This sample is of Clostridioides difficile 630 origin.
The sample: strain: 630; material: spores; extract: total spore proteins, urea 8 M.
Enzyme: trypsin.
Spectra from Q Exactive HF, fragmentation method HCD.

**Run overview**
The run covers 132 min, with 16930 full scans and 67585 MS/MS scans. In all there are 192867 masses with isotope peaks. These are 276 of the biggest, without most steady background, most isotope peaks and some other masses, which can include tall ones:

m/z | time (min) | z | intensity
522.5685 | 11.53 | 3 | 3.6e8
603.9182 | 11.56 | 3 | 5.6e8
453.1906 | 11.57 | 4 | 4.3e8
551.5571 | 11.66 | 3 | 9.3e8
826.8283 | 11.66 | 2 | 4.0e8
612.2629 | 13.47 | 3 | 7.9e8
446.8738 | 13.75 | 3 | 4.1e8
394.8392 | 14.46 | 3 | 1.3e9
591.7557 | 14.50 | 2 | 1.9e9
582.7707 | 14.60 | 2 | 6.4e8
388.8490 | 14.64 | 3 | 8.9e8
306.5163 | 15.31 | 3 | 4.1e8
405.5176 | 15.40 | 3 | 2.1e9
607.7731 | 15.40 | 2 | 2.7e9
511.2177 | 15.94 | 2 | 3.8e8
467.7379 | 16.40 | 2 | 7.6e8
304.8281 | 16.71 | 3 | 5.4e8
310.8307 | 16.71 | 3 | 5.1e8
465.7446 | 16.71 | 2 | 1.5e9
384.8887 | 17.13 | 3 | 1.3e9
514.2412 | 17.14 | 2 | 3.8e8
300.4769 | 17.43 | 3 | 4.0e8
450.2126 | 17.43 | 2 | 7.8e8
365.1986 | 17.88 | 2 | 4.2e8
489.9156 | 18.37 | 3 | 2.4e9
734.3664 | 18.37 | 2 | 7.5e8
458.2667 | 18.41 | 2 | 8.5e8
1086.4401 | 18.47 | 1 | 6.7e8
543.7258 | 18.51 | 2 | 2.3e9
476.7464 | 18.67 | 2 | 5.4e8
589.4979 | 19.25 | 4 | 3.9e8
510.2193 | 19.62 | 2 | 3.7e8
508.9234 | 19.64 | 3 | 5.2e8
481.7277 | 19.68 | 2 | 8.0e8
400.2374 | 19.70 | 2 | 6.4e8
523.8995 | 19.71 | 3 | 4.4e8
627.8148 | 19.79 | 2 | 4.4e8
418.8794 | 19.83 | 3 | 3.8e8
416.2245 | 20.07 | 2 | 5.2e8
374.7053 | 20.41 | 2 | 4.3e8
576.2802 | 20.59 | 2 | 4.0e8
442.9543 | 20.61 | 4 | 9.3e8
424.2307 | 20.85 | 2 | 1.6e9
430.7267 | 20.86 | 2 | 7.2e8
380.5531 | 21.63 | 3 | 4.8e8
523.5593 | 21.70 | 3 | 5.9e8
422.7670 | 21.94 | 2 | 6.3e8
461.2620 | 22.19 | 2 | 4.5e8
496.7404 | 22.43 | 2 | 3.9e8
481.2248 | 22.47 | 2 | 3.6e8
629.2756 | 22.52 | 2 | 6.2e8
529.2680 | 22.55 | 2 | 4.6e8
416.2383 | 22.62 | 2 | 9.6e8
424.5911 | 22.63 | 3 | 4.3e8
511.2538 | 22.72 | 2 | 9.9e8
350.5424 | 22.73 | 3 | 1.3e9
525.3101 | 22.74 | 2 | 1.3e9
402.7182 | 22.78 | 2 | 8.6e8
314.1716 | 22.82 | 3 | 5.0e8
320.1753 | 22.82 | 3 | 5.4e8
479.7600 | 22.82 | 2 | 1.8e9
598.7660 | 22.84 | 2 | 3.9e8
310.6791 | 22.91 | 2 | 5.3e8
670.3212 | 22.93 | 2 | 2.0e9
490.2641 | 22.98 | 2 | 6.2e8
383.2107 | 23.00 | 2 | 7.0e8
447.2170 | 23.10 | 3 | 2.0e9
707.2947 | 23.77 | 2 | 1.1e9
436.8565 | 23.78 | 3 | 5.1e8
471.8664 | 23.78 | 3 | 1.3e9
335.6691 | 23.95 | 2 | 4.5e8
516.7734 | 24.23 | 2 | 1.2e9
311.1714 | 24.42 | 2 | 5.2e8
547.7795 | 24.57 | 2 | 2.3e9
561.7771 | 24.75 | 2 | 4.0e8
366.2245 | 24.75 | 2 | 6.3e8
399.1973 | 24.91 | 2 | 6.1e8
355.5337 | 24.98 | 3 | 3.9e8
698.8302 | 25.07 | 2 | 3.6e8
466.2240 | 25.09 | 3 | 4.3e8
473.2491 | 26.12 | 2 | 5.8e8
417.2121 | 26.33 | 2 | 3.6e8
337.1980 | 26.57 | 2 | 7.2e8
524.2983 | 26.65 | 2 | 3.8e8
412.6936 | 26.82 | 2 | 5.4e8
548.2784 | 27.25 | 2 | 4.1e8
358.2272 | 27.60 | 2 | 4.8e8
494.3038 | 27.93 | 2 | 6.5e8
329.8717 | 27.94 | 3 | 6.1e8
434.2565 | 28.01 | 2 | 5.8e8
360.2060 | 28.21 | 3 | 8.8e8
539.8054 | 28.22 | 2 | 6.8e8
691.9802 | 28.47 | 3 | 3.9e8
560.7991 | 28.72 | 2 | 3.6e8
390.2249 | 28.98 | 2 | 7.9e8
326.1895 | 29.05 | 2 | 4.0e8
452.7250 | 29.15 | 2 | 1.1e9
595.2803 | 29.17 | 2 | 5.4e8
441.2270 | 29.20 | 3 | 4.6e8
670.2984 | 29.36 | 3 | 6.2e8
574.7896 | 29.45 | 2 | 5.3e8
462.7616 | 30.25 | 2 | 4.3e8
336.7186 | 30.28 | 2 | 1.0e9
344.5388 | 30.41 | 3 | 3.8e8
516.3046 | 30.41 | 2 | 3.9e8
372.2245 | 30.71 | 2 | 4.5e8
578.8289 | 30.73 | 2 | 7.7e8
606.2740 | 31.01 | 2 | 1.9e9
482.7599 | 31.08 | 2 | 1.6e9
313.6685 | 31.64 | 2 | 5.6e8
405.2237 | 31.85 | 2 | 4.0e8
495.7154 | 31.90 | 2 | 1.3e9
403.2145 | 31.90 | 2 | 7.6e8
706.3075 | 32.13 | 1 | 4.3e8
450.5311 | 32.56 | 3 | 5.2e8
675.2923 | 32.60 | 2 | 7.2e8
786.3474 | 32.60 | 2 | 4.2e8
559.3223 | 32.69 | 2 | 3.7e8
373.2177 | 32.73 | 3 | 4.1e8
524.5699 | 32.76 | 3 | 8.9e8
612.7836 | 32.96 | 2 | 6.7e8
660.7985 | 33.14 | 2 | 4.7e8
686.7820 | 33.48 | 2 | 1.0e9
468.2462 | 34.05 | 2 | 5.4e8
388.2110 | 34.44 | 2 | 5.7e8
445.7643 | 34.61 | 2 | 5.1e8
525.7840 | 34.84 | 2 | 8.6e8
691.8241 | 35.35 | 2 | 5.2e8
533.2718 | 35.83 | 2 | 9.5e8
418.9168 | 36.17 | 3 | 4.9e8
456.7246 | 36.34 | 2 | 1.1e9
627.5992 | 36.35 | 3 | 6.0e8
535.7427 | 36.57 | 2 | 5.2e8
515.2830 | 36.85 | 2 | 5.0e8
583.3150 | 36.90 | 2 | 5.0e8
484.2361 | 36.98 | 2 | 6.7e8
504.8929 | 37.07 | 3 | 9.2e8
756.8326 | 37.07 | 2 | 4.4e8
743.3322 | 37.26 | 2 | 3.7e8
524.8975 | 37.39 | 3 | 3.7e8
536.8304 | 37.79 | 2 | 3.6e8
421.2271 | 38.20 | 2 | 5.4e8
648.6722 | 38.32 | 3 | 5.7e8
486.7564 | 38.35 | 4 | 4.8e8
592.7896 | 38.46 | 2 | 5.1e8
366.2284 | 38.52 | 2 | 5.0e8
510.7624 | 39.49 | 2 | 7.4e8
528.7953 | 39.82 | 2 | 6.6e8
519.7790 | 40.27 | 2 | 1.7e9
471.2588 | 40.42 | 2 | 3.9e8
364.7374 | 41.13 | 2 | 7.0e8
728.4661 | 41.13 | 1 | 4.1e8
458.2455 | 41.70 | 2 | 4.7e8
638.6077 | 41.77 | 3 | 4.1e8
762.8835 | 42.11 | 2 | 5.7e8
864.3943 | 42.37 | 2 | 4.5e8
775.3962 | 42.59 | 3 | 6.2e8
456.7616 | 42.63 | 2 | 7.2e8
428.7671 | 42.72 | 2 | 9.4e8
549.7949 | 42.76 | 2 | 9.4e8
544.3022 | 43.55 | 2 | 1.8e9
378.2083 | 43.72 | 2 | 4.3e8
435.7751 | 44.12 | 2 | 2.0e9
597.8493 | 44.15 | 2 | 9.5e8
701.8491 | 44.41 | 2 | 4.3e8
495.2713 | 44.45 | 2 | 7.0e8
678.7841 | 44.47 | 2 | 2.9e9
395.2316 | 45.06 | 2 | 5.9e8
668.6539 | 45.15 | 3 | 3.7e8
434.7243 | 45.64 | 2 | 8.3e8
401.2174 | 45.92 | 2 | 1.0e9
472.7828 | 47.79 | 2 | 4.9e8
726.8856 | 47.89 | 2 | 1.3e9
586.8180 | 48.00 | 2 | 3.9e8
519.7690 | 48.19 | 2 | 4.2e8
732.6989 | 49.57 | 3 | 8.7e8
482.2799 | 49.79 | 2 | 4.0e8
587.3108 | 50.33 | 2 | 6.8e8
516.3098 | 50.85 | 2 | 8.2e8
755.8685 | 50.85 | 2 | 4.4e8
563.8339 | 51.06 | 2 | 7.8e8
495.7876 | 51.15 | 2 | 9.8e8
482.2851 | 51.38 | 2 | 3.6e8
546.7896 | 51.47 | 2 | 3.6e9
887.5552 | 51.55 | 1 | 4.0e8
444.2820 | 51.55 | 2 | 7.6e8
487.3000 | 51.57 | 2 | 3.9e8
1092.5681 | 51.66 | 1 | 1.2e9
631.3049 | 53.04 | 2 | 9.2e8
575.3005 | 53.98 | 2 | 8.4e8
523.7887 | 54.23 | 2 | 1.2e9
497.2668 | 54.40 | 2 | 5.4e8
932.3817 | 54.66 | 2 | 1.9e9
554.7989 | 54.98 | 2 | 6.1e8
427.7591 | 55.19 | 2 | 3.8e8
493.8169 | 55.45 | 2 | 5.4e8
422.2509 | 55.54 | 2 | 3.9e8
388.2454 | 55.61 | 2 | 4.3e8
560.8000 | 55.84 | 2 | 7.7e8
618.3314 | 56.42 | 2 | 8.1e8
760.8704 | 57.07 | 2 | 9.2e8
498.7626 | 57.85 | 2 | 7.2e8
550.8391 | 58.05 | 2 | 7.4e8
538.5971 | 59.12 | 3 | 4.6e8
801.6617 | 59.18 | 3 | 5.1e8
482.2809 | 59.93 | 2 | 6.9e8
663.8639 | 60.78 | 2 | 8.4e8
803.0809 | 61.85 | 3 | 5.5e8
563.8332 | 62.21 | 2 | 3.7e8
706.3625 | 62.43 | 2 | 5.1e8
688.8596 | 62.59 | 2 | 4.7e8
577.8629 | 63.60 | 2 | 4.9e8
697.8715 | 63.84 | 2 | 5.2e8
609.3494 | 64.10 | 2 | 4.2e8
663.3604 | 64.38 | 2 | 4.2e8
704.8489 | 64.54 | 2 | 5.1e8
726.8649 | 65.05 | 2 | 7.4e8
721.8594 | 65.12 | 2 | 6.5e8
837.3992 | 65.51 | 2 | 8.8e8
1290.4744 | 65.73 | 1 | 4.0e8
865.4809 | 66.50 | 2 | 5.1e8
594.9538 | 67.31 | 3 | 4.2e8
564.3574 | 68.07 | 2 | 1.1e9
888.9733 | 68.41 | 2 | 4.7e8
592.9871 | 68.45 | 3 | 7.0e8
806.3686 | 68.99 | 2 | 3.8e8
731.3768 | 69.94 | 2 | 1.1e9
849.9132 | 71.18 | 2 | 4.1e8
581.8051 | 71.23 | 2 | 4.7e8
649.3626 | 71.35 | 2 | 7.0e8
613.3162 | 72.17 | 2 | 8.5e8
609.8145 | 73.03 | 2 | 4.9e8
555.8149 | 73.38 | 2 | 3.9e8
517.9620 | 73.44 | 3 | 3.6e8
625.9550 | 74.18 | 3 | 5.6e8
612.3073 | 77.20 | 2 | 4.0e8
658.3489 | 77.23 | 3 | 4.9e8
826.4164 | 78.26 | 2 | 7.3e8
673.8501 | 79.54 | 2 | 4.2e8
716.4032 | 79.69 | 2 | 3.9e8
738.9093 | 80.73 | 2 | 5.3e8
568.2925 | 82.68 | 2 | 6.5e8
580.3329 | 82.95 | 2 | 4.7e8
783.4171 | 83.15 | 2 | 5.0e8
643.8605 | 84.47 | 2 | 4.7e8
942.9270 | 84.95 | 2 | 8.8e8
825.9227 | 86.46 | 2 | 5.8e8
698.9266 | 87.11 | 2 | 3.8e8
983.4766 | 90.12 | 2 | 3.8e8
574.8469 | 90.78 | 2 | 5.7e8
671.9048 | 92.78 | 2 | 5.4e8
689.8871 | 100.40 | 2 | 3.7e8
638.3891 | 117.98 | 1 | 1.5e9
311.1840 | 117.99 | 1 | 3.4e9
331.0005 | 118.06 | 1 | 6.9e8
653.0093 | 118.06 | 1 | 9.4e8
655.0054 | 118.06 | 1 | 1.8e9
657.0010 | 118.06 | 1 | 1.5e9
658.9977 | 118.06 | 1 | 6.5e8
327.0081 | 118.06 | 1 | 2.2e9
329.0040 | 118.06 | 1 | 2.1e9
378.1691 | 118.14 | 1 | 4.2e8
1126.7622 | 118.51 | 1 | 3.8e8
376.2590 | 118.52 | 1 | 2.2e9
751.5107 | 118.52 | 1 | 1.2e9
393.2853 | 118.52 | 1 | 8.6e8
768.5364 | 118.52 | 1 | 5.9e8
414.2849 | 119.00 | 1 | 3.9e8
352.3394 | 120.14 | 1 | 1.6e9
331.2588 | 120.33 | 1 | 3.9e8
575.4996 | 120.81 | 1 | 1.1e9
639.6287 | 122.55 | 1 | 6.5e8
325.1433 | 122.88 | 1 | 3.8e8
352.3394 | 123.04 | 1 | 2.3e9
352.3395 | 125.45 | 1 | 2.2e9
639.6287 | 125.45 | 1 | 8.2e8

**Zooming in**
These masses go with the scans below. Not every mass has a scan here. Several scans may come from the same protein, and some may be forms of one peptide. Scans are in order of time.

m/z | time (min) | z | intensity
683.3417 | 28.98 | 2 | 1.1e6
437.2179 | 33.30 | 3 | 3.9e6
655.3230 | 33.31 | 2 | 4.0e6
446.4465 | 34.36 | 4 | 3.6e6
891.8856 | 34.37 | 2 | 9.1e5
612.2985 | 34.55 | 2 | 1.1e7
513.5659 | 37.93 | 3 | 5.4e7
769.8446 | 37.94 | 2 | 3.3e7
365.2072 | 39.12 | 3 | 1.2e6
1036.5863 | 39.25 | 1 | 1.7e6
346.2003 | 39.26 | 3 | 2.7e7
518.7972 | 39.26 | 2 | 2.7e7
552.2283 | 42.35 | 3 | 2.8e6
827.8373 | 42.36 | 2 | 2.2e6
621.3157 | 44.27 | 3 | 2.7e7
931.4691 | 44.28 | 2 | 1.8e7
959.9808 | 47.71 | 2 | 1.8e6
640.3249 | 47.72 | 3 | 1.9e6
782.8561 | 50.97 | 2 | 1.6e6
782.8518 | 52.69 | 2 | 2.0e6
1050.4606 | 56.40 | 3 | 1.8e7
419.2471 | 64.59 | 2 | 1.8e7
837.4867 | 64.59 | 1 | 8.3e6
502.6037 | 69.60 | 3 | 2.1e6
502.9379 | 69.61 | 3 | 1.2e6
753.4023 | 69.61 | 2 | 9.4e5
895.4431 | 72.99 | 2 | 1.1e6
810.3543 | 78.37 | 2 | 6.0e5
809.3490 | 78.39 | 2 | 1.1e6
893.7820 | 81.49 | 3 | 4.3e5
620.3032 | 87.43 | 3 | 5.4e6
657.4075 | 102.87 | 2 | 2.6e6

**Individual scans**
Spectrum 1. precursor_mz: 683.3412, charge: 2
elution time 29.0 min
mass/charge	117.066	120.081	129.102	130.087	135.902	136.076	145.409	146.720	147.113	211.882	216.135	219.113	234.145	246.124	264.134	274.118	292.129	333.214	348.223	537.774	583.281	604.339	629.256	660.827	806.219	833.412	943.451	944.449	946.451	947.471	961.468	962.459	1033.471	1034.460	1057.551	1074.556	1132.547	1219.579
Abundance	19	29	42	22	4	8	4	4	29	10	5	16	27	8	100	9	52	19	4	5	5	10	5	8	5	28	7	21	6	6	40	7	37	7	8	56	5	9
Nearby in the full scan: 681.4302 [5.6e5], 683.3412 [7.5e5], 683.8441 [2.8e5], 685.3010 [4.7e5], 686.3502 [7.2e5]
Ranked matches: {"[+57.0215]-SFLQNDRDVSK": "70%"}
From: Heat shock protein 90 (Heat shock protein HtpG)(High temperature protein G) (htpG, Q18D10), if the peptide is right
Fragment annotation: 264.13: a2, 1074.56: y9, 292.13: b2, 129.10: y1-H2O, 961.47: y8, 1033.47: b8, 147.11: y1, 120.08: immonium F, 833.41: y7, 234.15: y2, 130.09: y1-NH3, 944.45: y8-NH3, 333.21: y3, 117.07: a1, 604.34: y5, 274.12: b2-H2O, 1219.58: b10, 943.45: y8-H2O, 216.14: y2-H2O, 1132.55: b9

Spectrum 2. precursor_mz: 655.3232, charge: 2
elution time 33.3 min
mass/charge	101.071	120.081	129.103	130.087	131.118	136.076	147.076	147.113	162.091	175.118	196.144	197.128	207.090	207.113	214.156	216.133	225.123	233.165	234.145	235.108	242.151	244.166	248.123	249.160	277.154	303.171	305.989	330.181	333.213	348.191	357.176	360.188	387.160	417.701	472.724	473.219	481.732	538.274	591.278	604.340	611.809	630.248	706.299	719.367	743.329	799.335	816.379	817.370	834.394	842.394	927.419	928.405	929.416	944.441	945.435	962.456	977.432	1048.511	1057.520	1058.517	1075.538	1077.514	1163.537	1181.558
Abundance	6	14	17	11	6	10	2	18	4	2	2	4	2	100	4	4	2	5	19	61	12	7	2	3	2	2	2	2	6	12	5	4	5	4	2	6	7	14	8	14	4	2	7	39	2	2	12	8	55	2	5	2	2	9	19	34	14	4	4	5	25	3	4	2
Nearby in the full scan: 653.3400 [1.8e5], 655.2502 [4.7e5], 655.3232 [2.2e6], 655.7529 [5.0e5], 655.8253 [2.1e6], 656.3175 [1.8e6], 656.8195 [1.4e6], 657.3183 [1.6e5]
Ranked matches: {"SFLQN[+0.9840]DRDVSK": "99%"}
From: Heat shock protein 90 (Heat shock protein HtpG)(High temperature protein G) (htpG, Q18D10)
Fragment annotation: 207.11: a2, 235.11: b2, 834.39: y7, 719.37: y6, 962.46: y8, 1075.54: y9, 945.44: y8-NH3, 234.15: y2, 147.11: y1, 129.10: y1-H2O, 977.43: b8, 538.27: y9²⁺, 120.08: immonium F, 604.34: y5, 816.38: y7-H2O, 242.15: LQ internal, 348.19: b3, 130.09: y1-NH3, 944.44: y8-H2O, 817.37: y7-NH3, 591.28: b5, 481.73: y8²⁺, 706.30: b6, 101.07: immonium Q, 473.22: y8-NH3²⁺, 333.21: y3, 1058.52: y9-NH3, 357.18: LQN[+0.9840] internal, 387.16: N[+0.9840]DR internal, 360.19: y6²⁺, 611.81: y10²⁺, 1057.52: y9-H2O, 1163.54: b10, 214.16: LQ-CO internal, 417.70: y7²⁺, 216.13: y2-H2O, 330.18: b3-H2O, 472.72: y8-H2O²⁺

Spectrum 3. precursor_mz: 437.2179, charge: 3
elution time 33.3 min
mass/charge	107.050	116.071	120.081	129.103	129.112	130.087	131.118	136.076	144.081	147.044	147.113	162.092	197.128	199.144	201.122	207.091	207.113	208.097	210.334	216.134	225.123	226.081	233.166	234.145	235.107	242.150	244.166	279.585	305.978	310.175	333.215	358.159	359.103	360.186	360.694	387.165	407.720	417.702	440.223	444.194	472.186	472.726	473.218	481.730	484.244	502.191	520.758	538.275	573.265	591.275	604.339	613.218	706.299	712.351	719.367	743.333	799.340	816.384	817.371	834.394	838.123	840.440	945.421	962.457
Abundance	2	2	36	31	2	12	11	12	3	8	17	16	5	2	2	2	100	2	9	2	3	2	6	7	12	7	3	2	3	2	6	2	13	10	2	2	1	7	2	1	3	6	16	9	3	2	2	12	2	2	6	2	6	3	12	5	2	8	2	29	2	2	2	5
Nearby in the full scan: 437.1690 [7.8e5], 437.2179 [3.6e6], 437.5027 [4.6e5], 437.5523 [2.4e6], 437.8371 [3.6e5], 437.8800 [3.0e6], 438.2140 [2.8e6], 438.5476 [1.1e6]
The same neutral mass as scan 2, in a different charge state and at about the same time. Shared peaks include scan 2's y5, y6, y6²⁺, y7, y7²⁺, y8, y8²⁺ and y9²⁺.
Ranked matches: {"SFLQN[+0.9840]DRDVSK": "99%"}
From: Heat shock protein 90 (Heat shock protein HtpG)(High temperature protein G) (htpG, Q18D10)
Fragment annotation: 207.11: a2, 120.08: immonium F, 129.10: y1-H2O, 834.39: y7, 147.11: y1, 473.22: y8-NH3²⁺, 130.09: y1-NH3, 538.28: y9²⁺, 235.11: b2, 719.37: y6, 360.19: y6²⁺, 481.73: y8²⁺, 816.38: y7-H2O, 242.15: LQ internal, 234.15: y2, 417.70: y7²⁺, 472.73: y8-H2O²⁺, 706.30: b6, 333.22: y3, 604.34: y5, 962.46: y8, 945.42: y8-NH3, 817.37: y7-NH3, 502.19: N[+0.9840]DRD internal, 591.28: b5, 129.11: immonium R, 216.13: y2-H2O, 573.27: b5-H2O, 387.17: N[+0.9840]DR internal

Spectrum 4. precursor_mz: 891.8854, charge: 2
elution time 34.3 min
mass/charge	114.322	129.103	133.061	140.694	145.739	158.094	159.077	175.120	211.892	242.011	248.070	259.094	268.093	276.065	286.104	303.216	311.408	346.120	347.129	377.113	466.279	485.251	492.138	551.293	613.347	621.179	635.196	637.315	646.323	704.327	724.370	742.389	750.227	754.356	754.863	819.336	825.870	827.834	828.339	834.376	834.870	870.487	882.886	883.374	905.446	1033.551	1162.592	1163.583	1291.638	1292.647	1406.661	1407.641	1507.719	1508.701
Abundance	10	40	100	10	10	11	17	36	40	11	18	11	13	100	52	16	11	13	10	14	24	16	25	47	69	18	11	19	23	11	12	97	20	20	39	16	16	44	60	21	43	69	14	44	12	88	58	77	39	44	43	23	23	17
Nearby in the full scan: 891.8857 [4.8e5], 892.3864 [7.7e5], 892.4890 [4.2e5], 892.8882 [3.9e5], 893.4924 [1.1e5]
Ranked matches: {"DC[+57.0215]TDEEYKEFYRK": "99%"}
From: Heat shock protein 90 (Heat shock protein HtpG)(High temperature protein G) (htpG, Q18D10)
Fragment annotation: 276.07: b2, 742.39: y5, 1033.55: y7, 870.49: y6, 613.35: y4, 1162.59: y8, 1292.65: y9 isotope, 883.37: precursor-NH3²⁺, 1406.66: y10, 129.10: y1-H2O, 1291.64: y9, 492.14: b4, 466.28: y3, 1507.72: y11, 646.32: y9²⁺, 834.38: y12²⁺, 750.23: b6, 754.36: y11²⁺, 637.32: y9-H2O²⁺, 248.07: a2, 621.18: b5, 825.87: y12-NH3²⁺, 303.22: y2, 377.11: b3, 882.89: precursor-H2O²⁺, 259.09: EE internal

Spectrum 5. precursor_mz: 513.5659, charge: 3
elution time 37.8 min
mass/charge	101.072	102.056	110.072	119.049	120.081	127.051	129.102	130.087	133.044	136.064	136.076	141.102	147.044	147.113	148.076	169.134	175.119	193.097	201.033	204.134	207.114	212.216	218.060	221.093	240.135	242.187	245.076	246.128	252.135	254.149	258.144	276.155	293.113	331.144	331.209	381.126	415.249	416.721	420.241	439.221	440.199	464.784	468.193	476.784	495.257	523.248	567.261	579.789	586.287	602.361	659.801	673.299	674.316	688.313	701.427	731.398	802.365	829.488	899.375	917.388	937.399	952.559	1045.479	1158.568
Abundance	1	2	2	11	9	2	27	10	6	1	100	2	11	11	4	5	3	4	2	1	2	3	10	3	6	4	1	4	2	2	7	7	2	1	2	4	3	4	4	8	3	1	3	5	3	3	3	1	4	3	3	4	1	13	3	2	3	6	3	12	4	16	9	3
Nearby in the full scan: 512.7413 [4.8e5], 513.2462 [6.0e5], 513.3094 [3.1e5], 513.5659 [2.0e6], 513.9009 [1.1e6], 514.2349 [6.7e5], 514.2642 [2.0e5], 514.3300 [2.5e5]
Ranked matches: {"YGC[+57.0215]LKDESFYEK": "99%"}
From: Heat shock protein 90 (Heat shock protein HtpG)(High temperature protein G) (htpG, Q18D10)
Fragment annotation: 136.08: immonium Y, 129.10: y1-H2O, 688.31: y11²⁺, 917.39: y7, 147.11: y1, 218.06: GC[+57.0215] internal, 130.09: y1-NH3, 1045.48: y8, 120.08: immonium F, 439.22: y3, 258.14: y2-H2O, 276.16: y2, 133.04: immonium C(cam), 381.13: b3, 586.29: y4, 242.19: LK internal, 193.10: a2, 802.37: y6, 221.09: b2, 1158.57: y9, 523.25: y8²⁺, 899.38: y7-H2O, 659.80: y10²⁺, 293.11: YE internal, 102.06: immonium E, 245.08: DE internal, 331.14: GC[+57.0215]L internal, 579.79: y9²⁺

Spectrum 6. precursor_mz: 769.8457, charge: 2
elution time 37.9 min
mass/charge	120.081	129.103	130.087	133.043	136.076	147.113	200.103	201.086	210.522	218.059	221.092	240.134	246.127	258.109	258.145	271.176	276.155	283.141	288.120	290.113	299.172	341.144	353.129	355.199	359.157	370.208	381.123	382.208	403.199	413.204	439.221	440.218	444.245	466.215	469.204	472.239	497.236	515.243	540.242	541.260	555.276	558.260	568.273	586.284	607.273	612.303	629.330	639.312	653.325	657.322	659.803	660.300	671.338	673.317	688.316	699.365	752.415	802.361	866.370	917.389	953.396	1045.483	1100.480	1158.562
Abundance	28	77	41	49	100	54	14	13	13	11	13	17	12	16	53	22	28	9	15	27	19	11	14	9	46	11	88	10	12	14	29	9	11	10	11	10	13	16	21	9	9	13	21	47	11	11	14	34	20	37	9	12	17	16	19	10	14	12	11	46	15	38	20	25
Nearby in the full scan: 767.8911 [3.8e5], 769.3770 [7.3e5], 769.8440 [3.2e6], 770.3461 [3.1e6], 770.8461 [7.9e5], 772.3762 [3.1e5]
Same neutral mass as scan 5, at another charge and at about the same time. The peaks in common include that scan's y3, y4, y6, y7, y8, y9, y10²⁺ and y11²⁺.
Ranked matches: {"YGC[+57.0215]LKDESFYEK": "99%"}
From: Heat shock protein 90 (Heat shock protein HtpG)(High temperature protein G) (htpG, Q18D10)
Fragment annotation: 136.08: immonium Y, 381.12: b3, 129.10: y1-H2O, 147.11: y1, 258.15: y2-H2O, 133.04: immonium C(cam), 586.28: y4, 917.39: y7, 130.09: y1-NH3, 1045.48: y8, 439.22: y3, 276.16: y2, 120.08: immonium F, 1158.56: y9, 568.27: y4-H2O, 1100.48: b9, 688.32: y11²⁺, 673.32: y5, 953.40: b8, 353.13: a3, 221.09: b2, 660.30: y10²⁺ isotope, 802.36: y6, 218.06: GC[+57.0215] internal, 866.37: b7, 659.80: y10²⁺

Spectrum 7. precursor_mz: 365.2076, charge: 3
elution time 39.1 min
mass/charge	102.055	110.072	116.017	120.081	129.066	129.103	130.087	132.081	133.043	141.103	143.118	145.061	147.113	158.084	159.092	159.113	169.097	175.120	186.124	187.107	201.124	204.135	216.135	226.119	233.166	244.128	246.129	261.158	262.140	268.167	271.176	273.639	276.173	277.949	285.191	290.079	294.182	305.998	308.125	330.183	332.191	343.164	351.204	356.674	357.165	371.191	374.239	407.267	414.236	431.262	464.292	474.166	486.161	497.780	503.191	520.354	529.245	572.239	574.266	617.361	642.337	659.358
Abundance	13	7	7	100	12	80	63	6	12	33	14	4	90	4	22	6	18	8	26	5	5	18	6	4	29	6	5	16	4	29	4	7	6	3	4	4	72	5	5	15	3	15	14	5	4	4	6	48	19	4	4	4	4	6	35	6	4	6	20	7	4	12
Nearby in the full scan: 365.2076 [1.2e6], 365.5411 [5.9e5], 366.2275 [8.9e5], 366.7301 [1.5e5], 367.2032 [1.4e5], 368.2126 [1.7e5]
Ranked matches: {"VK[+57.0215]EC[+57.0215]ILFK": "35%", "[+57.0215]-VKEC[+57.0215]ILFK": "35%"}
From: Heat shock protein 90 (Heat shock protein HtpG)(High temperature protein G) (htpG, Q18D10), if the peptide is right
Fragment annotation for the leading candidate: 120.08: immonium F, 147.11: y1, 129.10: y1-H2O, 294.18: y2, 130.09: y1-NH3, 407.27: y3, 268.17: b2-NH3, 574.27: b4, 414.24: b3, 204.14: y3²⁺, 102.06: immonium E, 133.04: immonium C(cam), 276.17: y2-H2O, 520.35: y4, 497.78: y7²⁺, 290.08: EC[+57.0215] internal, 285.19: b2

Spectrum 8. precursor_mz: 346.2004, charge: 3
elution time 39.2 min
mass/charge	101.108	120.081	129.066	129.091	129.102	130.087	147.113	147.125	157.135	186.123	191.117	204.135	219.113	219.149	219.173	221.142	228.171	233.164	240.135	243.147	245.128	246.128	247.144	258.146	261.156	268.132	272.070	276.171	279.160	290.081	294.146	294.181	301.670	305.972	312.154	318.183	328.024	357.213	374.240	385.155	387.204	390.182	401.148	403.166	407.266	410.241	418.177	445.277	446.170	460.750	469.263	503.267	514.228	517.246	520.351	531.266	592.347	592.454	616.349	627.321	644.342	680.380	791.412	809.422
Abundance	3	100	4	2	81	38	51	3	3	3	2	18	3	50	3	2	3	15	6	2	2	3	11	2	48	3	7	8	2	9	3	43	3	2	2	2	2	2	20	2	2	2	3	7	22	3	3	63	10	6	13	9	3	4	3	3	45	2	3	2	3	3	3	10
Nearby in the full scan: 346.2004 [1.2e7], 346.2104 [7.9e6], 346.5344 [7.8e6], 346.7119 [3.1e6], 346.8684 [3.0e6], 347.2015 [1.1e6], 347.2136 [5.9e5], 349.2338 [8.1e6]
Ranked matches: {"VKEC[+57.0215]ILFK": "99%"}
From: Heat shock protein 90 (Heat shock protein HtpG)(High temperature protein G) (htpG, Q18D10)
Fragment annotation: 120.08: immonium F, 129.10: y1-H2O, 147.11: y1, 294.18: y2, 130.09: y1-NH3, 407.27: y3, 204.14: y3²⁺, 469.26: y7²⁺, 809.42: y6, 290.08: EC[+57.0215] internal, 276.17: y2-H2O, 403.17: EC[+57.0215]I internal, 272.07: EC[+57.0215]-H2O internal, 240.14: KE-H2O internal, 460.75: y7-NH3²⁺, 517.25: b4, 520.35: y4, 418.18: KEC[+57.0215] internal, 680.38: y5, 228.17: b2, 791.41: y6-H2O, 101.11: immonium K, 385.16: EC[+57.0215]I-H2O internal, 258.15: KE internal, 357.21: b3, 387.20: C[+57.0215]IL internal
Probable second peptide in the scan: VFALGGK (2+), giving 247.14: b2, 261.16: y3, 318.18: b3, 374.24: y4, 445.28: y5, 592.35: y6

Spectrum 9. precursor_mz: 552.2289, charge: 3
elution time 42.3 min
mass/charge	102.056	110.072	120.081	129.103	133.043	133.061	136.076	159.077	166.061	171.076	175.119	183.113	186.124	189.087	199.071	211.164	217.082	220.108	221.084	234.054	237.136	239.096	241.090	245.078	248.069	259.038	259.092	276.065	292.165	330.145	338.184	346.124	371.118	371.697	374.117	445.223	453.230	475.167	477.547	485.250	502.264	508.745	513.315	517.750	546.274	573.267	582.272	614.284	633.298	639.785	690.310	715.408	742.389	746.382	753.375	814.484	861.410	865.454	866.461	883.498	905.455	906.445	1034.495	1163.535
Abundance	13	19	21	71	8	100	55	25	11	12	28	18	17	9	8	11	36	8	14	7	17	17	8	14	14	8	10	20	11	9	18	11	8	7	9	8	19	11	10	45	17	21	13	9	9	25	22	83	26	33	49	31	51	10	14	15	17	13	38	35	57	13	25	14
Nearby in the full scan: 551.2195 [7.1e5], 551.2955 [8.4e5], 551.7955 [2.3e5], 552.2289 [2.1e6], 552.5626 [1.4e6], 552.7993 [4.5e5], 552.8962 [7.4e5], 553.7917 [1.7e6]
Compared with scan 4, this peptide measures about 128.09 Da lighter. Recurring here: that scan's b2. Shifted by that mass: that scan's y2 to 175.12 (y1 here), y3 to 338.18 (y2 here), y4 to 485.25 (y3 here), y6 to 742.39 (y5 here), y7 to 905.46 (y6 here).
Ranked matches: {"DC[+57.0215]TDEEYKEFYR": "99%"}
From: Heat shock protein 90 (Heat shock protein HtpG)(High temperature protein G) (htpG, Q18D10)
Fragment annotation: 905.46: y6, 136.08: immonium Y, 742.39: y5, 690.31: y10²⁺, 485.25: y3, 217.08: TD internal, 639.79: y9²⁺, 175.12: y1, 1034.50: y7, 573.27: y8-H2O²⁺, 582.27: y8²⁺, 120.08: immonium F, 508.75: y7-H2O²⁺, 276.07: b2, 453.23: y6²⁺, 338.18: y2, 248.07: a2, 245.08: DE internal, 1163.54: y8, 102.06: immonium E, 346.12: TDE internal, 475.17: TDEE internal, 292.17: YK internal, 259.09: EE internal, 189.09: TD-CO internal, 517.75: y7²⁺, 374.12: DEE internal, 133.04: immonium C(cam), 199.07: TD-H2O internal, 371.70: y5²⁺

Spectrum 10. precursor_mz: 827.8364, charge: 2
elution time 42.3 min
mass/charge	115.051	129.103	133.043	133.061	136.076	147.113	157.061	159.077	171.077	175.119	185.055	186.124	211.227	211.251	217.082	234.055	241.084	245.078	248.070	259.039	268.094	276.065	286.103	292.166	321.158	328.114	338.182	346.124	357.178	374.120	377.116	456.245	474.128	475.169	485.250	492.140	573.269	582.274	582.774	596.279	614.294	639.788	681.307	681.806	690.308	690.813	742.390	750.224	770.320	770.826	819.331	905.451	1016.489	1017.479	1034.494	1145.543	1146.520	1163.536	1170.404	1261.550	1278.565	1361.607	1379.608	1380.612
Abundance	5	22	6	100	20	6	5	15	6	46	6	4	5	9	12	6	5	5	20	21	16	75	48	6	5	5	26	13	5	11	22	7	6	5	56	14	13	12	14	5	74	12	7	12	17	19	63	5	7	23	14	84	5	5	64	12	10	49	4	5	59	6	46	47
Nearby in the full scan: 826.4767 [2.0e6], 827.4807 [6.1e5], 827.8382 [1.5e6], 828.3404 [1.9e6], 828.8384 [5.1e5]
Same neutral mass as scan 9, at another charge and at about the same time. Shared peaks include that scan's y3, y5, y6, y7, y8, y8²⁺, y9²⁺ and y10²⁺.
Ranked matches: {"DC[+57.0215]TDEEYKEFYR": "99%"}
From: Heat shock protein 90 (Heat shock protein HtpG)(High temperature protein G) (htpG, Q18D10)
Fragment annotation: 905.45: y6, 276.07: b2, 614.29: y4, 1034.49: y7, 742.39: y5, 1278.57: y9, 485.25: y3, 1163.54: y8, 1380.61: y10 isotope, 1379.61: y10, 175.12: y1, 338.18: y2, 377.12: b3, 136.08: immonium Y, 248.07: a2, 690.81: y10²⁺ isotope, 690.31: y10²⁺, 819.33: precursor-NH3²⁺, 582.77: y8²⁺ isotope, 492.14: b4, 346.12: TDE internal, 573.27: y8-H2O²⁺, 639.79: y9²⁺, 582.27: y8²⁺, 217.08: TD internal, 374.12: DEE internal, 1146.52: y8-NH3, 770.32: y11²⁺, 681.31: y10-H2O²⁺, 474.13: b4-H2O, 133.04: immonium C(cam), 292.17: YK internal, 1361.61: y10-H2O, 321.16: y2-NH3, 245.08: DE internal, 328.11: TDE-H2O internal, 596.28: y4-H2O, 1016.49: y7-H2O, 750.22: b6, 475.17: TDEE internal

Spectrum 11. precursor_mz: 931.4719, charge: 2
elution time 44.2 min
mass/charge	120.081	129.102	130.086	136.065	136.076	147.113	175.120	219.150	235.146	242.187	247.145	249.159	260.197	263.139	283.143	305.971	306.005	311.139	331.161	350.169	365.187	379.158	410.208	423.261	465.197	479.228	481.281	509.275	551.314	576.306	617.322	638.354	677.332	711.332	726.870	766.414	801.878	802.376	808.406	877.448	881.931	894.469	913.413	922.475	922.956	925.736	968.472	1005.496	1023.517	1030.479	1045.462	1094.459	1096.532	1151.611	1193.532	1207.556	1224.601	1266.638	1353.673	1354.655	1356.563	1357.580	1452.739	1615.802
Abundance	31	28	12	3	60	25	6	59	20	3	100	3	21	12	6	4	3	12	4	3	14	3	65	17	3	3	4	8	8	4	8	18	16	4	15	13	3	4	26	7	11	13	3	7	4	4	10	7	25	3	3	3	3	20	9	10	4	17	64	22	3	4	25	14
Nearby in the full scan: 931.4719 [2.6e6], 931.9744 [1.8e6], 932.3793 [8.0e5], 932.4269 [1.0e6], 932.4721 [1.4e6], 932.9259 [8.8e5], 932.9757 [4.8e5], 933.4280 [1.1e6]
Ranked matches: {"VFYVSDKEQQSQYIK": "99%"}
From: Heat shock protein 90 (Heat shock protein HtpG)(High temperature protein G) (htpG, Q18D10)
Fragment annotation: 247.15: b2, 410.21: b3, 1353.67: y11, 136.08: immonium Y, 219.15: a2, 120.08: immonium F, 129.10: y1-H2O, 808.41: y13²⁺, 147.11: y1, 1023.52: y8, 1452.74: y12, 260.20: y2, 235.15: YV-CO internal, 1151.61: y9, 638.35: y5, 423.26: y3, 1266.64: y10, 677.33: y11²⁺, 726.87: y12²⁺, 1615.80: y13, 894.47: y7, 766.41: y6, 311.14: FY internal, 130.09: y1-NH3, 263.14: YV internal, 881.93: y14²⁺, 1207.56: b10-NH3, 968.47: b8, 509.28: b4, 551.31: y4, 877.45: y7-NH3, 1005.50: y8-H2O, 922.48: precursor-H2O²⁺, 283.14: FY-CO internal, 922.96: precursor-NH3²⁺, 481.28: a4, 802.38: b13²⁺ isotope, 576.31: y9²⁺, 331.16: SDK internal, 1224.60: b10, 711.33: b6, 1096.53: b9, 350.17: YVS internal, 801.88: b13²⁺, 465.20: YVSD internal, 242.19: y2-H2O

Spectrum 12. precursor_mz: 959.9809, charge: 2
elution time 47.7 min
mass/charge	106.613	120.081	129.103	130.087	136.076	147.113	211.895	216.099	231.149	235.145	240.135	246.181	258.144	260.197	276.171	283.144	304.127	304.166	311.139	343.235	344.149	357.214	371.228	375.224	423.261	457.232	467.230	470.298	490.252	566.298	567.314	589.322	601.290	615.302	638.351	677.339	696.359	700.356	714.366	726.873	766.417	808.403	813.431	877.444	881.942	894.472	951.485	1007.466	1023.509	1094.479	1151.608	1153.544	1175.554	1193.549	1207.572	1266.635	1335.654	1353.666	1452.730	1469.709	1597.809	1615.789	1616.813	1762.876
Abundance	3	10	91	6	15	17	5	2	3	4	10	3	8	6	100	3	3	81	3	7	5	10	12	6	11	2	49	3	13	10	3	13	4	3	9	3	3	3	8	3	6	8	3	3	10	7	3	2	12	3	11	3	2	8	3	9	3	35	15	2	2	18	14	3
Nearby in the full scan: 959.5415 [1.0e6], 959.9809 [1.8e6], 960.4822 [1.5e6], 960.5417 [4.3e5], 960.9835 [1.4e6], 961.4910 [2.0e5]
Against scan 11, the neutral mass is about 57.02 Da heavier. The peaks in common include that scan's y10, y11, y11²⁺, y12, y12²⁺, y13, y13²⁺ and y14²⁺. Shifted by that mass: that scan's b2 to 304.17, b3 to 467.23, b4 to 566.30, b9 to 1153.54.
Ranked matches: {"[+57.0215]-VFYVSDKEQQSQYIK": "85%"}
From: Heat shock protein 90 (Heat shock protein HtpG)(High temperature protein G) (htpG, Q18D10)
Fragment annotation: 276.17: a2, 129.10: a1, 304.17: b2, 467.23: b3, 1353.67: y11, 1615.79: y13, 147.11: y1, 1452.73: y12, 136.08: immonium Y, 1023.51: y8, 1151.61: y9, 423.26: y3, 240.14: KE-H2O internal, 881.94: y14²⁺, 566.30: b4, 120.08: immonium F, 638.35: y5, 1266.64: y10, 808.40: y13²⁺, 258.14: KE internal, 894.47: y7, 130.09: y1-NH3, 260.20: y2, 766.42: y6, 1762.88: y14, 677.34: y11²⁺, 726.87: y12²⁺, 1335.65: y11-H2O, 1153.54: b9, 311.14: FY internal, 877.44: y7-NH3, 283.14: FY-CO internal, 1597.81: y13-H2O, 216.10: QS internal

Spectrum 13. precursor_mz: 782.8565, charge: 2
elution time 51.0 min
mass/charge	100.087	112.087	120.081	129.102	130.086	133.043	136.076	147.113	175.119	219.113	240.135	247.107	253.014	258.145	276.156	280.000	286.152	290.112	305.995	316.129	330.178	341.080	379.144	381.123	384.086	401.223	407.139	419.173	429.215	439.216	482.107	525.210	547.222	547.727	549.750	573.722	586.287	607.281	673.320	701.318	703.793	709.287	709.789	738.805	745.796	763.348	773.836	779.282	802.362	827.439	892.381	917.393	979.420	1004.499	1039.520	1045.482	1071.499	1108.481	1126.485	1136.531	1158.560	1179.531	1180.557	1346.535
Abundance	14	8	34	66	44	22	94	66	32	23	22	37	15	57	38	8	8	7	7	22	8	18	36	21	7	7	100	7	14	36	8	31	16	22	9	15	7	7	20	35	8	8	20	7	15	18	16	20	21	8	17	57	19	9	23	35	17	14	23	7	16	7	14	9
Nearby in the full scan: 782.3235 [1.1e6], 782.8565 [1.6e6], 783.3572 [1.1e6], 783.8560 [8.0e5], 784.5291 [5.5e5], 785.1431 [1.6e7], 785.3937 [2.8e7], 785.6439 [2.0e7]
Compared with scan 6, the neutral mass is about 26.02 Da heavier. The peaks in common include scan 6's y2, y3, y4, y5, y6, y7, y8 and y9. Shifted by that mass: scan 6's b2 to 247.11, b3 to 407.14, b7 to 892.38, b8 to 979.42, b9 to 1126.49.
Ranked matches: {"[+26.0157]-YGC[+57.0215]LKDESFYEK": "55%"}
From: Heat shock protein 90 (Heat shock protein HtpG)(High temperature protein G) (htpG, Q18D10), if the peptide is right
Fragment annotation: 407.14: b3, 136.08: immonium Y, 129.10: y1-H2O, 147.11: y1, 917.39: y7, 258.15: y2-H2O, 130.09: y1-NH3, 276.16: y2, 247.11: b2, 439.22: y3, 379.14: a3, 1045.48: y8, 120.08: immonium F, 219.11: a2, 1126.49: b9, 133.04: immonium C(cam), 802.36: y6, 673.32: y5, 979.42: b8, 763.35: b6, 892.38: b7, 1158.56: y9, 773.84: precursor-H2O²⁺, 1108.48: b9-H2O, 586.29: y4

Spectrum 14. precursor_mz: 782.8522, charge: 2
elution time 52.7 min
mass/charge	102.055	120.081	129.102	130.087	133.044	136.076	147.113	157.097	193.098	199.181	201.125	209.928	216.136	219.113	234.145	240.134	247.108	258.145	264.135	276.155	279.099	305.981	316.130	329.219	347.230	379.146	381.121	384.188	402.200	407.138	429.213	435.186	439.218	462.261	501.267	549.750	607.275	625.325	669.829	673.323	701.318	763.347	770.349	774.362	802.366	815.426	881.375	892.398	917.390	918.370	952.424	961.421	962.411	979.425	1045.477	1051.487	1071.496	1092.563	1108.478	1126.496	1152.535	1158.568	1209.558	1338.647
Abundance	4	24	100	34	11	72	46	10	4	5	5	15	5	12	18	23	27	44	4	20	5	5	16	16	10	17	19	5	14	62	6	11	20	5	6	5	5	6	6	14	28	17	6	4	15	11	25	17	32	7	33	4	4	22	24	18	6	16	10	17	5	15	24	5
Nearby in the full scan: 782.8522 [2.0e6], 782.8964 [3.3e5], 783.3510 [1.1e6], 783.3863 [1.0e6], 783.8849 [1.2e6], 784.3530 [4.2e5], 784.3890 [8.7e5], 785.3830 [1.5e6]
Compared with scan 6, this peptide measures about 26.01 Da heavier. The peaks in common include scan 6's y1, y2, y3, y5, y6, y7, y8 and y9. Moved by the same mass: scan 6's b2 to 247.11, b3 to 407.14, b7 to 892.40, b8 to 979.43, b9 to 1126.50.
Ranked matches: {"[+26.0157]-YGC[+57.0215]LKDESFYEK": "85%"}
From: Heat shock protein 90 (Heat shock protein HtpG)(High temperature protein G) (htpG, Q18D10)
Fragment annotation: 129.10: y1-H2O, 136.08: immonium Y, 407.14: b3, 147.11: y1, 258.15: y2-H2O, 130.09: y1-NH3, 917.39: y7, 247.11: b2, 120.08: immonium F, 1045.48: y8, 979.43: b8, 276.16: y2, 439.22: y3, 892.40: b7, 1126.50: b9, 763.35: b6, 379.15: a3, 1158.57: y9, 802.37: y6, 673.32: y5, 219.11: a2, 133.04: immonium C(cam), 1108.48: b9-H2O, 102.06: immonium E, 961.42: b8-H2O

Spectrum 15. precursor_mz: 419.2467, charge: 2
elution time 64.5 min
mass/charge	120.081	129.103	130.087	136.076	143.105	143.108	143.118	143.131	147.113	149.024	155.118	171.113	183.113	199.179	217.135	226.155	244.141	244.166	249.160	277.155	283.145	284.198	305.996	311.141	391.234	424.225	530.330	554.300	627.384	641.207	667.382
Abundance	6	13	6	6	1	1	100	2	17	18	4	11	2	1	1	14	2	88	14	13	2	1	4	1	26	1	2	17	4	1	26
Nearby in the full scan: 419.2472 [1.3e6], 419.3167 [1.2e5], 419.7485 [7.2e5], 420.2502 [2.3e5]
Ranked matches: {"GILYFPK": "99%"}
From: Heat shock protein 90 (Heat shock protein HtpG)(High temperature protein G) (htpG, Q18D10)
Fragment annotation: 143.12: a2, 244.17: y2, 667.38: y5, 391.23: y3, 554.30: y4, 147.11: y1, 249.16: LY-CO internal, 226.16: y2-H2O, 277.16: LY internal, 129.10: y1-H2O, 171.11: b2, 136.08: immonium Y, 120.08: immonium F, 130.09: y1-NH3, 283.15: YF-CO internal, 284.20: b3, 424.23: LYF internal, 311.14: YF internal

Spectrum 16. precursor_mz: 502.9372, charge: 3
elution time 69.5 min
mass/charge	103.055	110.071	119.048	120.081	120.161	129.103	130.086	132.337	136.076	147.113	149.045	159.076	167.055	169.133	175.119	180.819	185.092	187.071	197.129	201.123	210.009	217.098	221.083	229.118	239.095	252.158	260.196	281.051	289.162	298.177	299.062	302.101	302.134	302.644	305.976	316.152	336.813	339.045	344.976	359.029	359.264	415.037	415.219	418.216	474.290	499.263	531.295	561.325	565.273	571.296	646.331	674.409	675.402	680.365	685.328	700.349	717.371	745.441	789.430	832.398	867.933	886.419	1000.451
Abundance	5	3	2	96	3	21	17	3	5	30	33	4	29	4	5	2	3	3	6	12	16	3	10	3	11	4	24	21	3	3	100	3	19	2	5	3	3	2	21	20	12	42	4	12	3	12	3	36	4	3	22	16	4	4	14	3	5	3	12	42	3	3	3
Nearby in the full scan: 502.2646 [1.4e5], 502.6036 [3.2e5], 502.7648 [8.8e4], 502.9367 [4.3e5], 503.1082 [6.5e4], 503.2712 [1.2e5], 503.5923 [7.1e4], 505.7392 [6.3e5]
Ranked matches: {"FNRIDADLSDVLK picked at isotope +1": "99%"}
From: Heat shock protein 90 (Heat shock protein HtpG)(High temperature protein G) (htpG, Q18D10)
Fragment annotation: 120.08: immonium F, 832.40: b7, 561.33: y5, 147.11: y1, 260.20: y2, 646.33: b5, 129.10: y1-H2O, 302.13: SDV internal, 130.09: y1-NH3, 674.41: y6, 201.12: LS internal, 418.22: b3, 359.26: y3, 499.26: NRID internal, 789.43: y7, 717.37: b6, 159.08: DA-CO internal, 415.22: LSDV internal, 565.27: b10-H2O²⁺, 187.07: DA internal, 316.15: DLS internal, 229.12: ID internal, 474.29: y4, 531.30: b4, 700.35: b6-NH3

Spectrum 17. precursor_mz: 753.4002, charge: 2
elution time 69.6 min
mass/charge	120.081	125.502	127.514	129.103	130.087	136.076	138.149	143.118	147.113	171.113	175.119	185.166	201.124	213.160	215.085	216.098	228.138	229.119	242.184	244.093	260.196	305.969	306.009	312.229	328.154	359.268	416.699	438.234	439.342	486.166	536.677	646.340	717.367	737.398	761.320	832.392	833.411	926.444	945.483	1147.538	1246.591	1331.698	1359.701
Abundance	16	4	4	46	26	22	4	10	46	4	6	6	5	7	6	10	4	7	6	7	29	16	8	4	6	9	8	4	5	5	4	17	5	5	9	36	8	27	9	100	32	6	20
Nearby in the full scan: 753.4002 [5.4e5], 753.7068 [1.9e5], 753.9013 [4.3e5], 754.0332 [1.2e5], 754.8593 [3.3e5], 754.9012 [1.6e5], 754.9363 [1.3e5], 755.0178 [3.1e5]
Ranked matches: {"FNRIDADLSDVLK": "99%"}
From: Heat shock protein 90 (Heat shock protein HtpG)(High temperature protein G) (htpG, Q18D10)
Fragment annotation: 1147.54: b10, 129.10: y1-H2O, 147.11: y1, 832.39: b7, 1246.59: b11, 260.20: y2, 130.09: y1-NH3, 1359.70: b12, 646.34: b5, 120.08: immonium F, 359.27: y3, 945.48: b8, 416.70: b7²⁺, 229.12: ID internal, 213.16: VL internal, 185.17: VL-CO internal, 1331.70: a12, 201.12: LS internal, 717.37: b6

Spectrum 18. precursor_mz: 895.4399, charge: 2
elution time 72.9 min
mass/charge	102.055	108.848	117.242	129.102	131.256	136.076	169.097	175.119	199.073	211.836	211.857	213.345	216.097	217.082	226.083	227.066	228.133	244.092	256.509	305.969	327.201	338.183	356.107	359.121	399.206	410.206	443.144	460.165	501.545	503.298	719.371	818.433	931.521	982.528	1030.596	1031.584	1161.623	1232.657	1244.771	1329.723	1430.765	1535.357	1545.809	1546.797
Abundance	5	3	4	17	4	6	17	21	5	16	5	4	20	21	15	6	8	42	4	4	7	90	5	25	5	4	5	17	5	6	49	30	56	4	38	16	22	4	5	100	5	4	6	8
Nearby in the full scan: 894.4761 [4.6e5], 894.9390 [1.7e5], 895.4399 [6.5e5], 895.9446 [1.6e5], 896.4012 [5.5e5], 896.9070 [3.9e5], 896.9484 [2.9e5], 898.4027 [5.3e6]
Ranked matches: {"NEDTPAMVLVSEQSIR picked at isotope +1": "99%"}
From: Heat shock protein 90 (Heat shock protein HtpG)(High temperature protein G) (htpG, Q18D10)
Fragment annotation: 1329.72: y12, 931.52: y8, 719.37: y6, 244.09: b2, 1030.60: y9, 818.43: y7, 359.12: b3, 1161.62: y10, 175.12: y1, 217.08: DT internal, 216.10: a2, 460.17: b4, 169.10: PA internal, 226.08: b2-H2O, 227.07: b2-NH3, 503.30: y4, 1545.81: y14, 399.21: PAMV internal, 443.14: b4-NH3, 1430.77: y13, 102.06: immonium E, 199.07: DT-H2O internal, 1232.66: y11

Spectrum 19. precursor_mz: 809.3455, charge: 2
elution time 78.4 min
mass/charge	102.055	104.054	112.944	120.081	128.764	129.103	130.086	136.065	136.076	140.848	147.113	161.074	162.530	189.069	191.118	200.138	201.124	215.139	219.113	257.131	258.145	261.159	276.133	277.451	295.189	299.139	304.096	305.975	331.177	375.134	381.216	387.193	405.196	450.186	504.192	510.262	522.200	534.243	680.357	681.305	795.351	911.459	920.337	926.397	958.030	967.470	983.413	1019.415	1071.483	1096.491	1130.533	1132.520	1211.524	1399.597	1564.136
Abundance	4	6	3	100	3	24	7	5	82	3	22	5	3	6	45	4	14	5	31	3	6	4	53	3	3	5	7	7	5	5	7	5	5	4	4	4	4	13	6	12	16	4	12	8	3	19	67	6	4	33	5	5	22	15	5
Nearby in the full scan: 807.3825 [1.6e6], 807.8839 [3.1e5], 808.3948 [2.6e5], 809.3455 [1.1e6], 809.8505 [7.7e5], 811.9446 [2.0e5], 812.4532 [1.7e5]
Ranked matches: {"FAGMDLGMNFEEEK": "90%"}
From: Heat shock protein 90 (Heat shock protein HtpG)(High temperature protein G) (htpG, Q18D10)
Fragment annotation: 120.08: immonium F, 983.41: y8, 276.13: b3, 191.12: a2, 1096.49: y9, 219.11: b2, 129.10: y1-H2O, 147.11: y1, 1211.52: y10, 795.35: y6, 1399.60: y12, 534.24: y4, 681.31: y5, 926.40: y7, 130.09: y1-NH3, 304.10: GMD internal, 189.07: GM internal, 258.15: y2-H2O, 104.05: immonium M, 375.13: AGMD internal, 405.20: y3, 161.07: GM-CO internal, 387.19: y3-H2O, 102.06: immonium E, 504.19: b5-H2O, 522.20: b5

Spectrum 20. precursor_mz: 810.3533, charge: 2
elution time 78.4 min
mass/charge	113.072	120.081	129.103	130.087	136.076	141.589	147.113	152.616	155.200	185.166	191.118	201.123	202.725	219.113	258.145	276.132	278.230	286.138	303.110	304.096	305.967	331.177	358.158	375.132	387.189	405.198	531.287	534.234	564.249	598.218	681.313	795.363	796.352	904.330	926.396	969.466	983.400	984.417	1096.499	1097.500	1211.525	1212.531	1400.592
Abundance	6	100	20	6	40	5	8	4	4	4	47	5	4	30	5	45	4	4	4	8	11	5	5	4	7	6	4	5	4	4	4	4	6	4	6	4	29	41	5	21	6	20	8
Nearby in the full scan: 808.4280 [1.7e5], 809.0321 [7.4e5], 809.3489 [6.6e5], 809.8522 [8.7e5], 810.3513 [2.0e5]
Ranked matches: {"FAGMDLGMNFEEEK picked at isotope +2": "99%"}
From: Heat shock protein 90 (Heat shock protein HtpG)(High temperature protein G) (htpG, Q18D10)
Fragment annotation: 120.08: immonium F, 191.12: a2, 276.13: b3, 219.11: b2, 983.40: y8, 1097.50: y9 isotope, 1212.53: y10 isotope, 129.10: y1-H2O, 147.11: y1, 304.10: GMD internal, 387.19: y3-H2O, 130.09: y1-NH3, 405.20: y3, 1211.53: y10, 926.40: y7, 534.23: y4, 258.15: y2-H2O, 1096.50: y9, 795.36: y6, 681.31: y5, 303.11: GMN internal, 375.13: AGMD internal, 286.14: DLG internal

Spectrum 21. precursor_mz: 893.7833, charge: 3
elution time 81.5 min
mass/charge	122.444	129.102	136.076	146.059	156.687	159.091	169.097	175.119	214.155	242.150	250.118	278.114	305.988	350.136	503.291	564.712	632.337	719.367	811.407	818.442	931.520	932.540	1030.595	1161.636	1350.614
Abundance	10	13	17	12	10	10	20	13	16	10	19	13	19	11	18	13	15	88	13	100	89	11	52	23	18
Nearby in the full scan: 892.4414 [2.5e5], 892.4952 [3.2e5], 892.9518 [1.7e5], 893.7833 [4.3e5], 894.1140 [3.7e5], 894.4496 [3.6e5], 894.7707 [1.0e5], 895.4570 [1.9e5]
Ranked matches: {"NYSVEGLKNEDTPAMVLVSEQSIR": "90%"}
From: Heat shock protein 90 (Heat shock protein HtpG)(High temperature protein G) (htpG, Q18D10)
Fragment annotation: 818.44: y7, 931.52: y8, 719.37: y6, 1030.60: y9, 1161.64: y10, 169.10: PA internal, 250.12: a2, 503.29: y4, 1350.61: b12, 136.08: immonium Y, 632.34: y5, 278.11: b2, 175.12: y1

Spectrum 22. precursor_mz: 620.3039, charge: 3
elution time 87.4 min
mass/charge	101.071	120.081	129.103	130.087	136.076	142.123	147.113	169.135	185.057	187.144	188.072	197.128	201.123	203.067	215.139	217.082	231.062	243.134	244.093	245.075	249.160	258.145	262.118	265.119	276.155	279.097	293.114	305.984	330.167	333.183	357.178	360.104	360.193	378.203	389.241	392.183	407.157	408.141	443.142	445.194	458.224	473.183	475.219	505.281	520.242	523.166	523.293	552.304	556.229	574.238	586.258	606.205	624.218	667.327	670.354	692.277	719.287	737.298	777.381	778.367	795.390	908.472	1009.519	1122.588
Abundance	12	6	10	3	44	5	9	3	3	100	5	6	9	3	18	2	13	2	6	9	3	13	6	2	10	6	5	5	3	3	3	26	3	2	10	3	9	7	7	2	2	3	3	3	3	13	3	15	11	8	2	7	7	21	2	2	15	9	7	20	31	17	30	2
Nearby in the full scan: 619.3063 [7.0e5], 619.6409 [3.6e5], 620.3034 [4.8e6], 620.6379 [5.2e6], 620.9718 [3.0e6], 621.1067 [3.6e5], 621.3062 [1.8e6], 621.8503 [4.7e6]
Ranked matches: {"TIDDEYITLQDYLEK": "50%", "TIDDEYITIQDYLEK": "50%"}
From: Heat shock protein 90 (Heat shock protein HtpG)(High temperature protein G) (htpG, Q18D10)
Fragment annotation for the leading candidate: 187.14: a2, 136.08: immonium Y, 795.39: y6, 1009.52: y8, 360.10: DDE internal, 667.33: y5, 778.37: y6-NH3, 215.14: b2, 908.47: y7, 552.30: y4, 719.29: b6-H2O, 231.06: DD internal, 258.15: y2-H2O, 523.17: DDEY internal, 101.07: immonium Q, 556.23: b5-H2O, 389.24: y3, 276.16: y2, 129.10: y1-H2O, 245.08: DE internal, 737.30: b6, 407.16: QDY internal, 147.11: y1, 574.24: b5, 408.14: DEY internal, 777.38: y6-H2O, 244.09: QD internal, 279.10: DY internal, 197.13: b2-H2O, 293.11: EY internal, 130.09: y1-NH3, 520.24: LQDY internal, 203.07: DD-CO internal, 392.18: DYL internal, 360.19: YIT-H2O internal, 330.17: b3, 357.18: LQD internal, 458.22: TLQD internal, 265.12: EY-CO internal, 243.13: LE internal, 378.20: YIT internal, 217.08: DE-CO internal, 445.19: b4

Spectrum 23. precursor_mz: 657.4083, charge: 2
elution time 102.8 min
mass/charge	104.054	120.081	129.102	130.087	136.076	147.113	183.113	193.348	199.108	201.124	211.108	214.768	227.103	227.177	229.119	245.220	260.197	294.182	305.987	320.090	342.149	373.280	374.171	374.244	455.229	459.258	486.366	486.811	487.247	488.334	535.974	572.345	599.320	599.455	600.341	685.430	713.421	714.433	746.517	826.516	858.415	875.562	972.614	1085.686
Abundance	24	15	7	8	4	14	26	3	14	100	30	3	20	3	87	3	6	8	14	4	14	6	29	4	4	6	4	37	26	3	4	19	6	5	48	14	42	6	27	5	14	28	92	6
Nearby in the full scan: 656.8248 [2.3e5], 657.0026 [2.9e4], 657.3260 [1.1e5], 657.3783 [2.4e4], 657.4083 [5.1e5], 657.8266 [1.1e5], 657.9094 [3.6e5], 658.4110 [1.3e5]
Ranked matches: {"EVIPEFLLLLK": "99%"}
From: Heat shock protein 90 (Heat shock protein HtpG)(High temperature protein G) (htpG, Q18D10)
Fragment annotation: 201.12: a2, 972.61: y8, 229.12: b2, 600.34: PEFLL internal, 713.42: PEFLLL internal, 486.81: y8²⁺, 211.11: b2-H2O, 374.17: PEF internal, 875.56: y7, 746.52: y6, 227.10: PE internal, 120.08: immonium F, 199.11: PE-CO internal, 147.11: y1, 130.09: y1-NH3, 129.10: y1-H2O, 260.20: y2, 373.28: y3, 599.46: y5, 486.37: y4, 374.24: FLL internal, 227.18: LL internal

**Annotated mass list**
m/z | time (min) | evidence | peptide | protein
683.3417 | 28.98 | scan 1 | [+57.0215]-SFLQNDRDVSK (uncertain) | htpG, if the peptide is right
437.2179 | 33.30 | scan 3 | SFLQN[+0.9840]DRDVSK | htpG
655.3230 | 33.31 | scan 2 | SFLQN[+0.9840]DRDVSK | htpG
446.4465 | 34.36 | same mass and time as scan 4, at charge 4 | DC[+57.0215]TDEEYKEFYRK | htpG
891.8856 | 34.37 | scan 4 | DC[+57.0215]TDEEYKEFYRK | htpG
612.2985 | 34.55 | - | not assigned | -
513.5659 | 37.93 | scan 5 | YGC[+57.0215]LKDESFYEK | htpG
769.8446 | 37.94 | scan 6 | YGC[+57.0215]LKDESFYEK | htpG
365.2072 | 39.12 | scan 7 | VK[+57.0215]EC[+57.0215]ILFK (only a guess) | htpG, if the peptide is right
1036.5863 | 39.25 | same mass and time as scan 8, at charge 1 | VKEC[+57.0215]ILFK | htpG
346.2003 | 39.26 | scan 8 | VKEC[+57.0215]ILFK | htpG
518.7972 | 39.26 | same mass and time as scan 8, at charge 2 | VKEC[+57.0215]ILFK | htpG
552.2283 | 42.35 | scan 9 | DC[+57.0215]TDEEYKEFYR | htpG
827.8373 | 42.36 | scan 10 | DC[+57.0215]TDEEYKEFYR | htpG
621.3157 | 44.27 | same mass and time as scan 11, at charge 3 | VFYVSDKEQQSQYIK | htpG
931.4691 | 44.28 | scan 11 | VFYVSDKEQQSQYIK | htpG
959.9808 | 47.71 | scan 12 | [+57.0215]-VFYVSDKEQQSQYIK | htpG
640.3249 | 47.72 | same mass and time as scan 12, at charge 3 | [+57.0215]-VFYVSDKEQQSQYIK | htpG
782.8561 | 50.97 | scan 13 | [+26.0157]-YGC[+57.0215]LKDESFYEK (uncertain) | htpG, if the peptide is right
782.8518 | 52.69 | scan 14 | [+26.0157]-YGC[+57.0215]LKDESFYEK | htpG
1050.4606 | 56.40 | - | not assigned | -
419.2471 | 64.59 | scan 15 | GILYFPK | htpG
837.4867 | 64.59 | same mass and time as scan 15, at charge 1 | GILYFPK | htpG
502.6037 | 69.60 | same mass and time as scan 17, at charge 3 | FNRIDADLSDVLK | htpG
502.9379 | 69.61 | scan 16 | FNRIDADLSDVLK picked at isotope +1 | htpG
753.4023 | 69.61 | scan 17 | FNRIDADLSDVLK | htpG
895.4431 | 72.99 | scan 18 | NEDTPAMVLVSEQSIR picked at isotope +1 | htpG
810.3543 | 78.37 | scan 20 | FAGMDLGMNFEEEK picked at isotope +2 | htpG
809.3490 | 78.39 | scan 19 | FAGMDLGMNFEEEK | htpG
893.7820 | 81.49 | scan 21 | NYSVEGLKNEDTPAMVLVSEQSIR | htpG
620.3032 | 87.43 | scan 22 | TIDDEYITLQDYLEK (I or L uncertain) | htpG
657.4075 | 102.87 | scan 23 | EVIPEFLLLLK | htpG

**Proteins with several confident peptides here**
- Scans 2, 3, 4, 5, 6, 8, 9, 10, 11, 12, 14, 15, 16, 17, 18, 19, 20, 21, 22 and 23: 13 peptides of Heat shock protein 90 (Heat shock protein HtpG)(High temperature protein G) (htpG, Q18D10). These scans cover residues 259-271, 295-301, 328-338, 353-363, 400-434, 443-457, 490-502, 534-557 and 565-578 of its 645 residues. Scans 1, 7 and 13 may belong here too.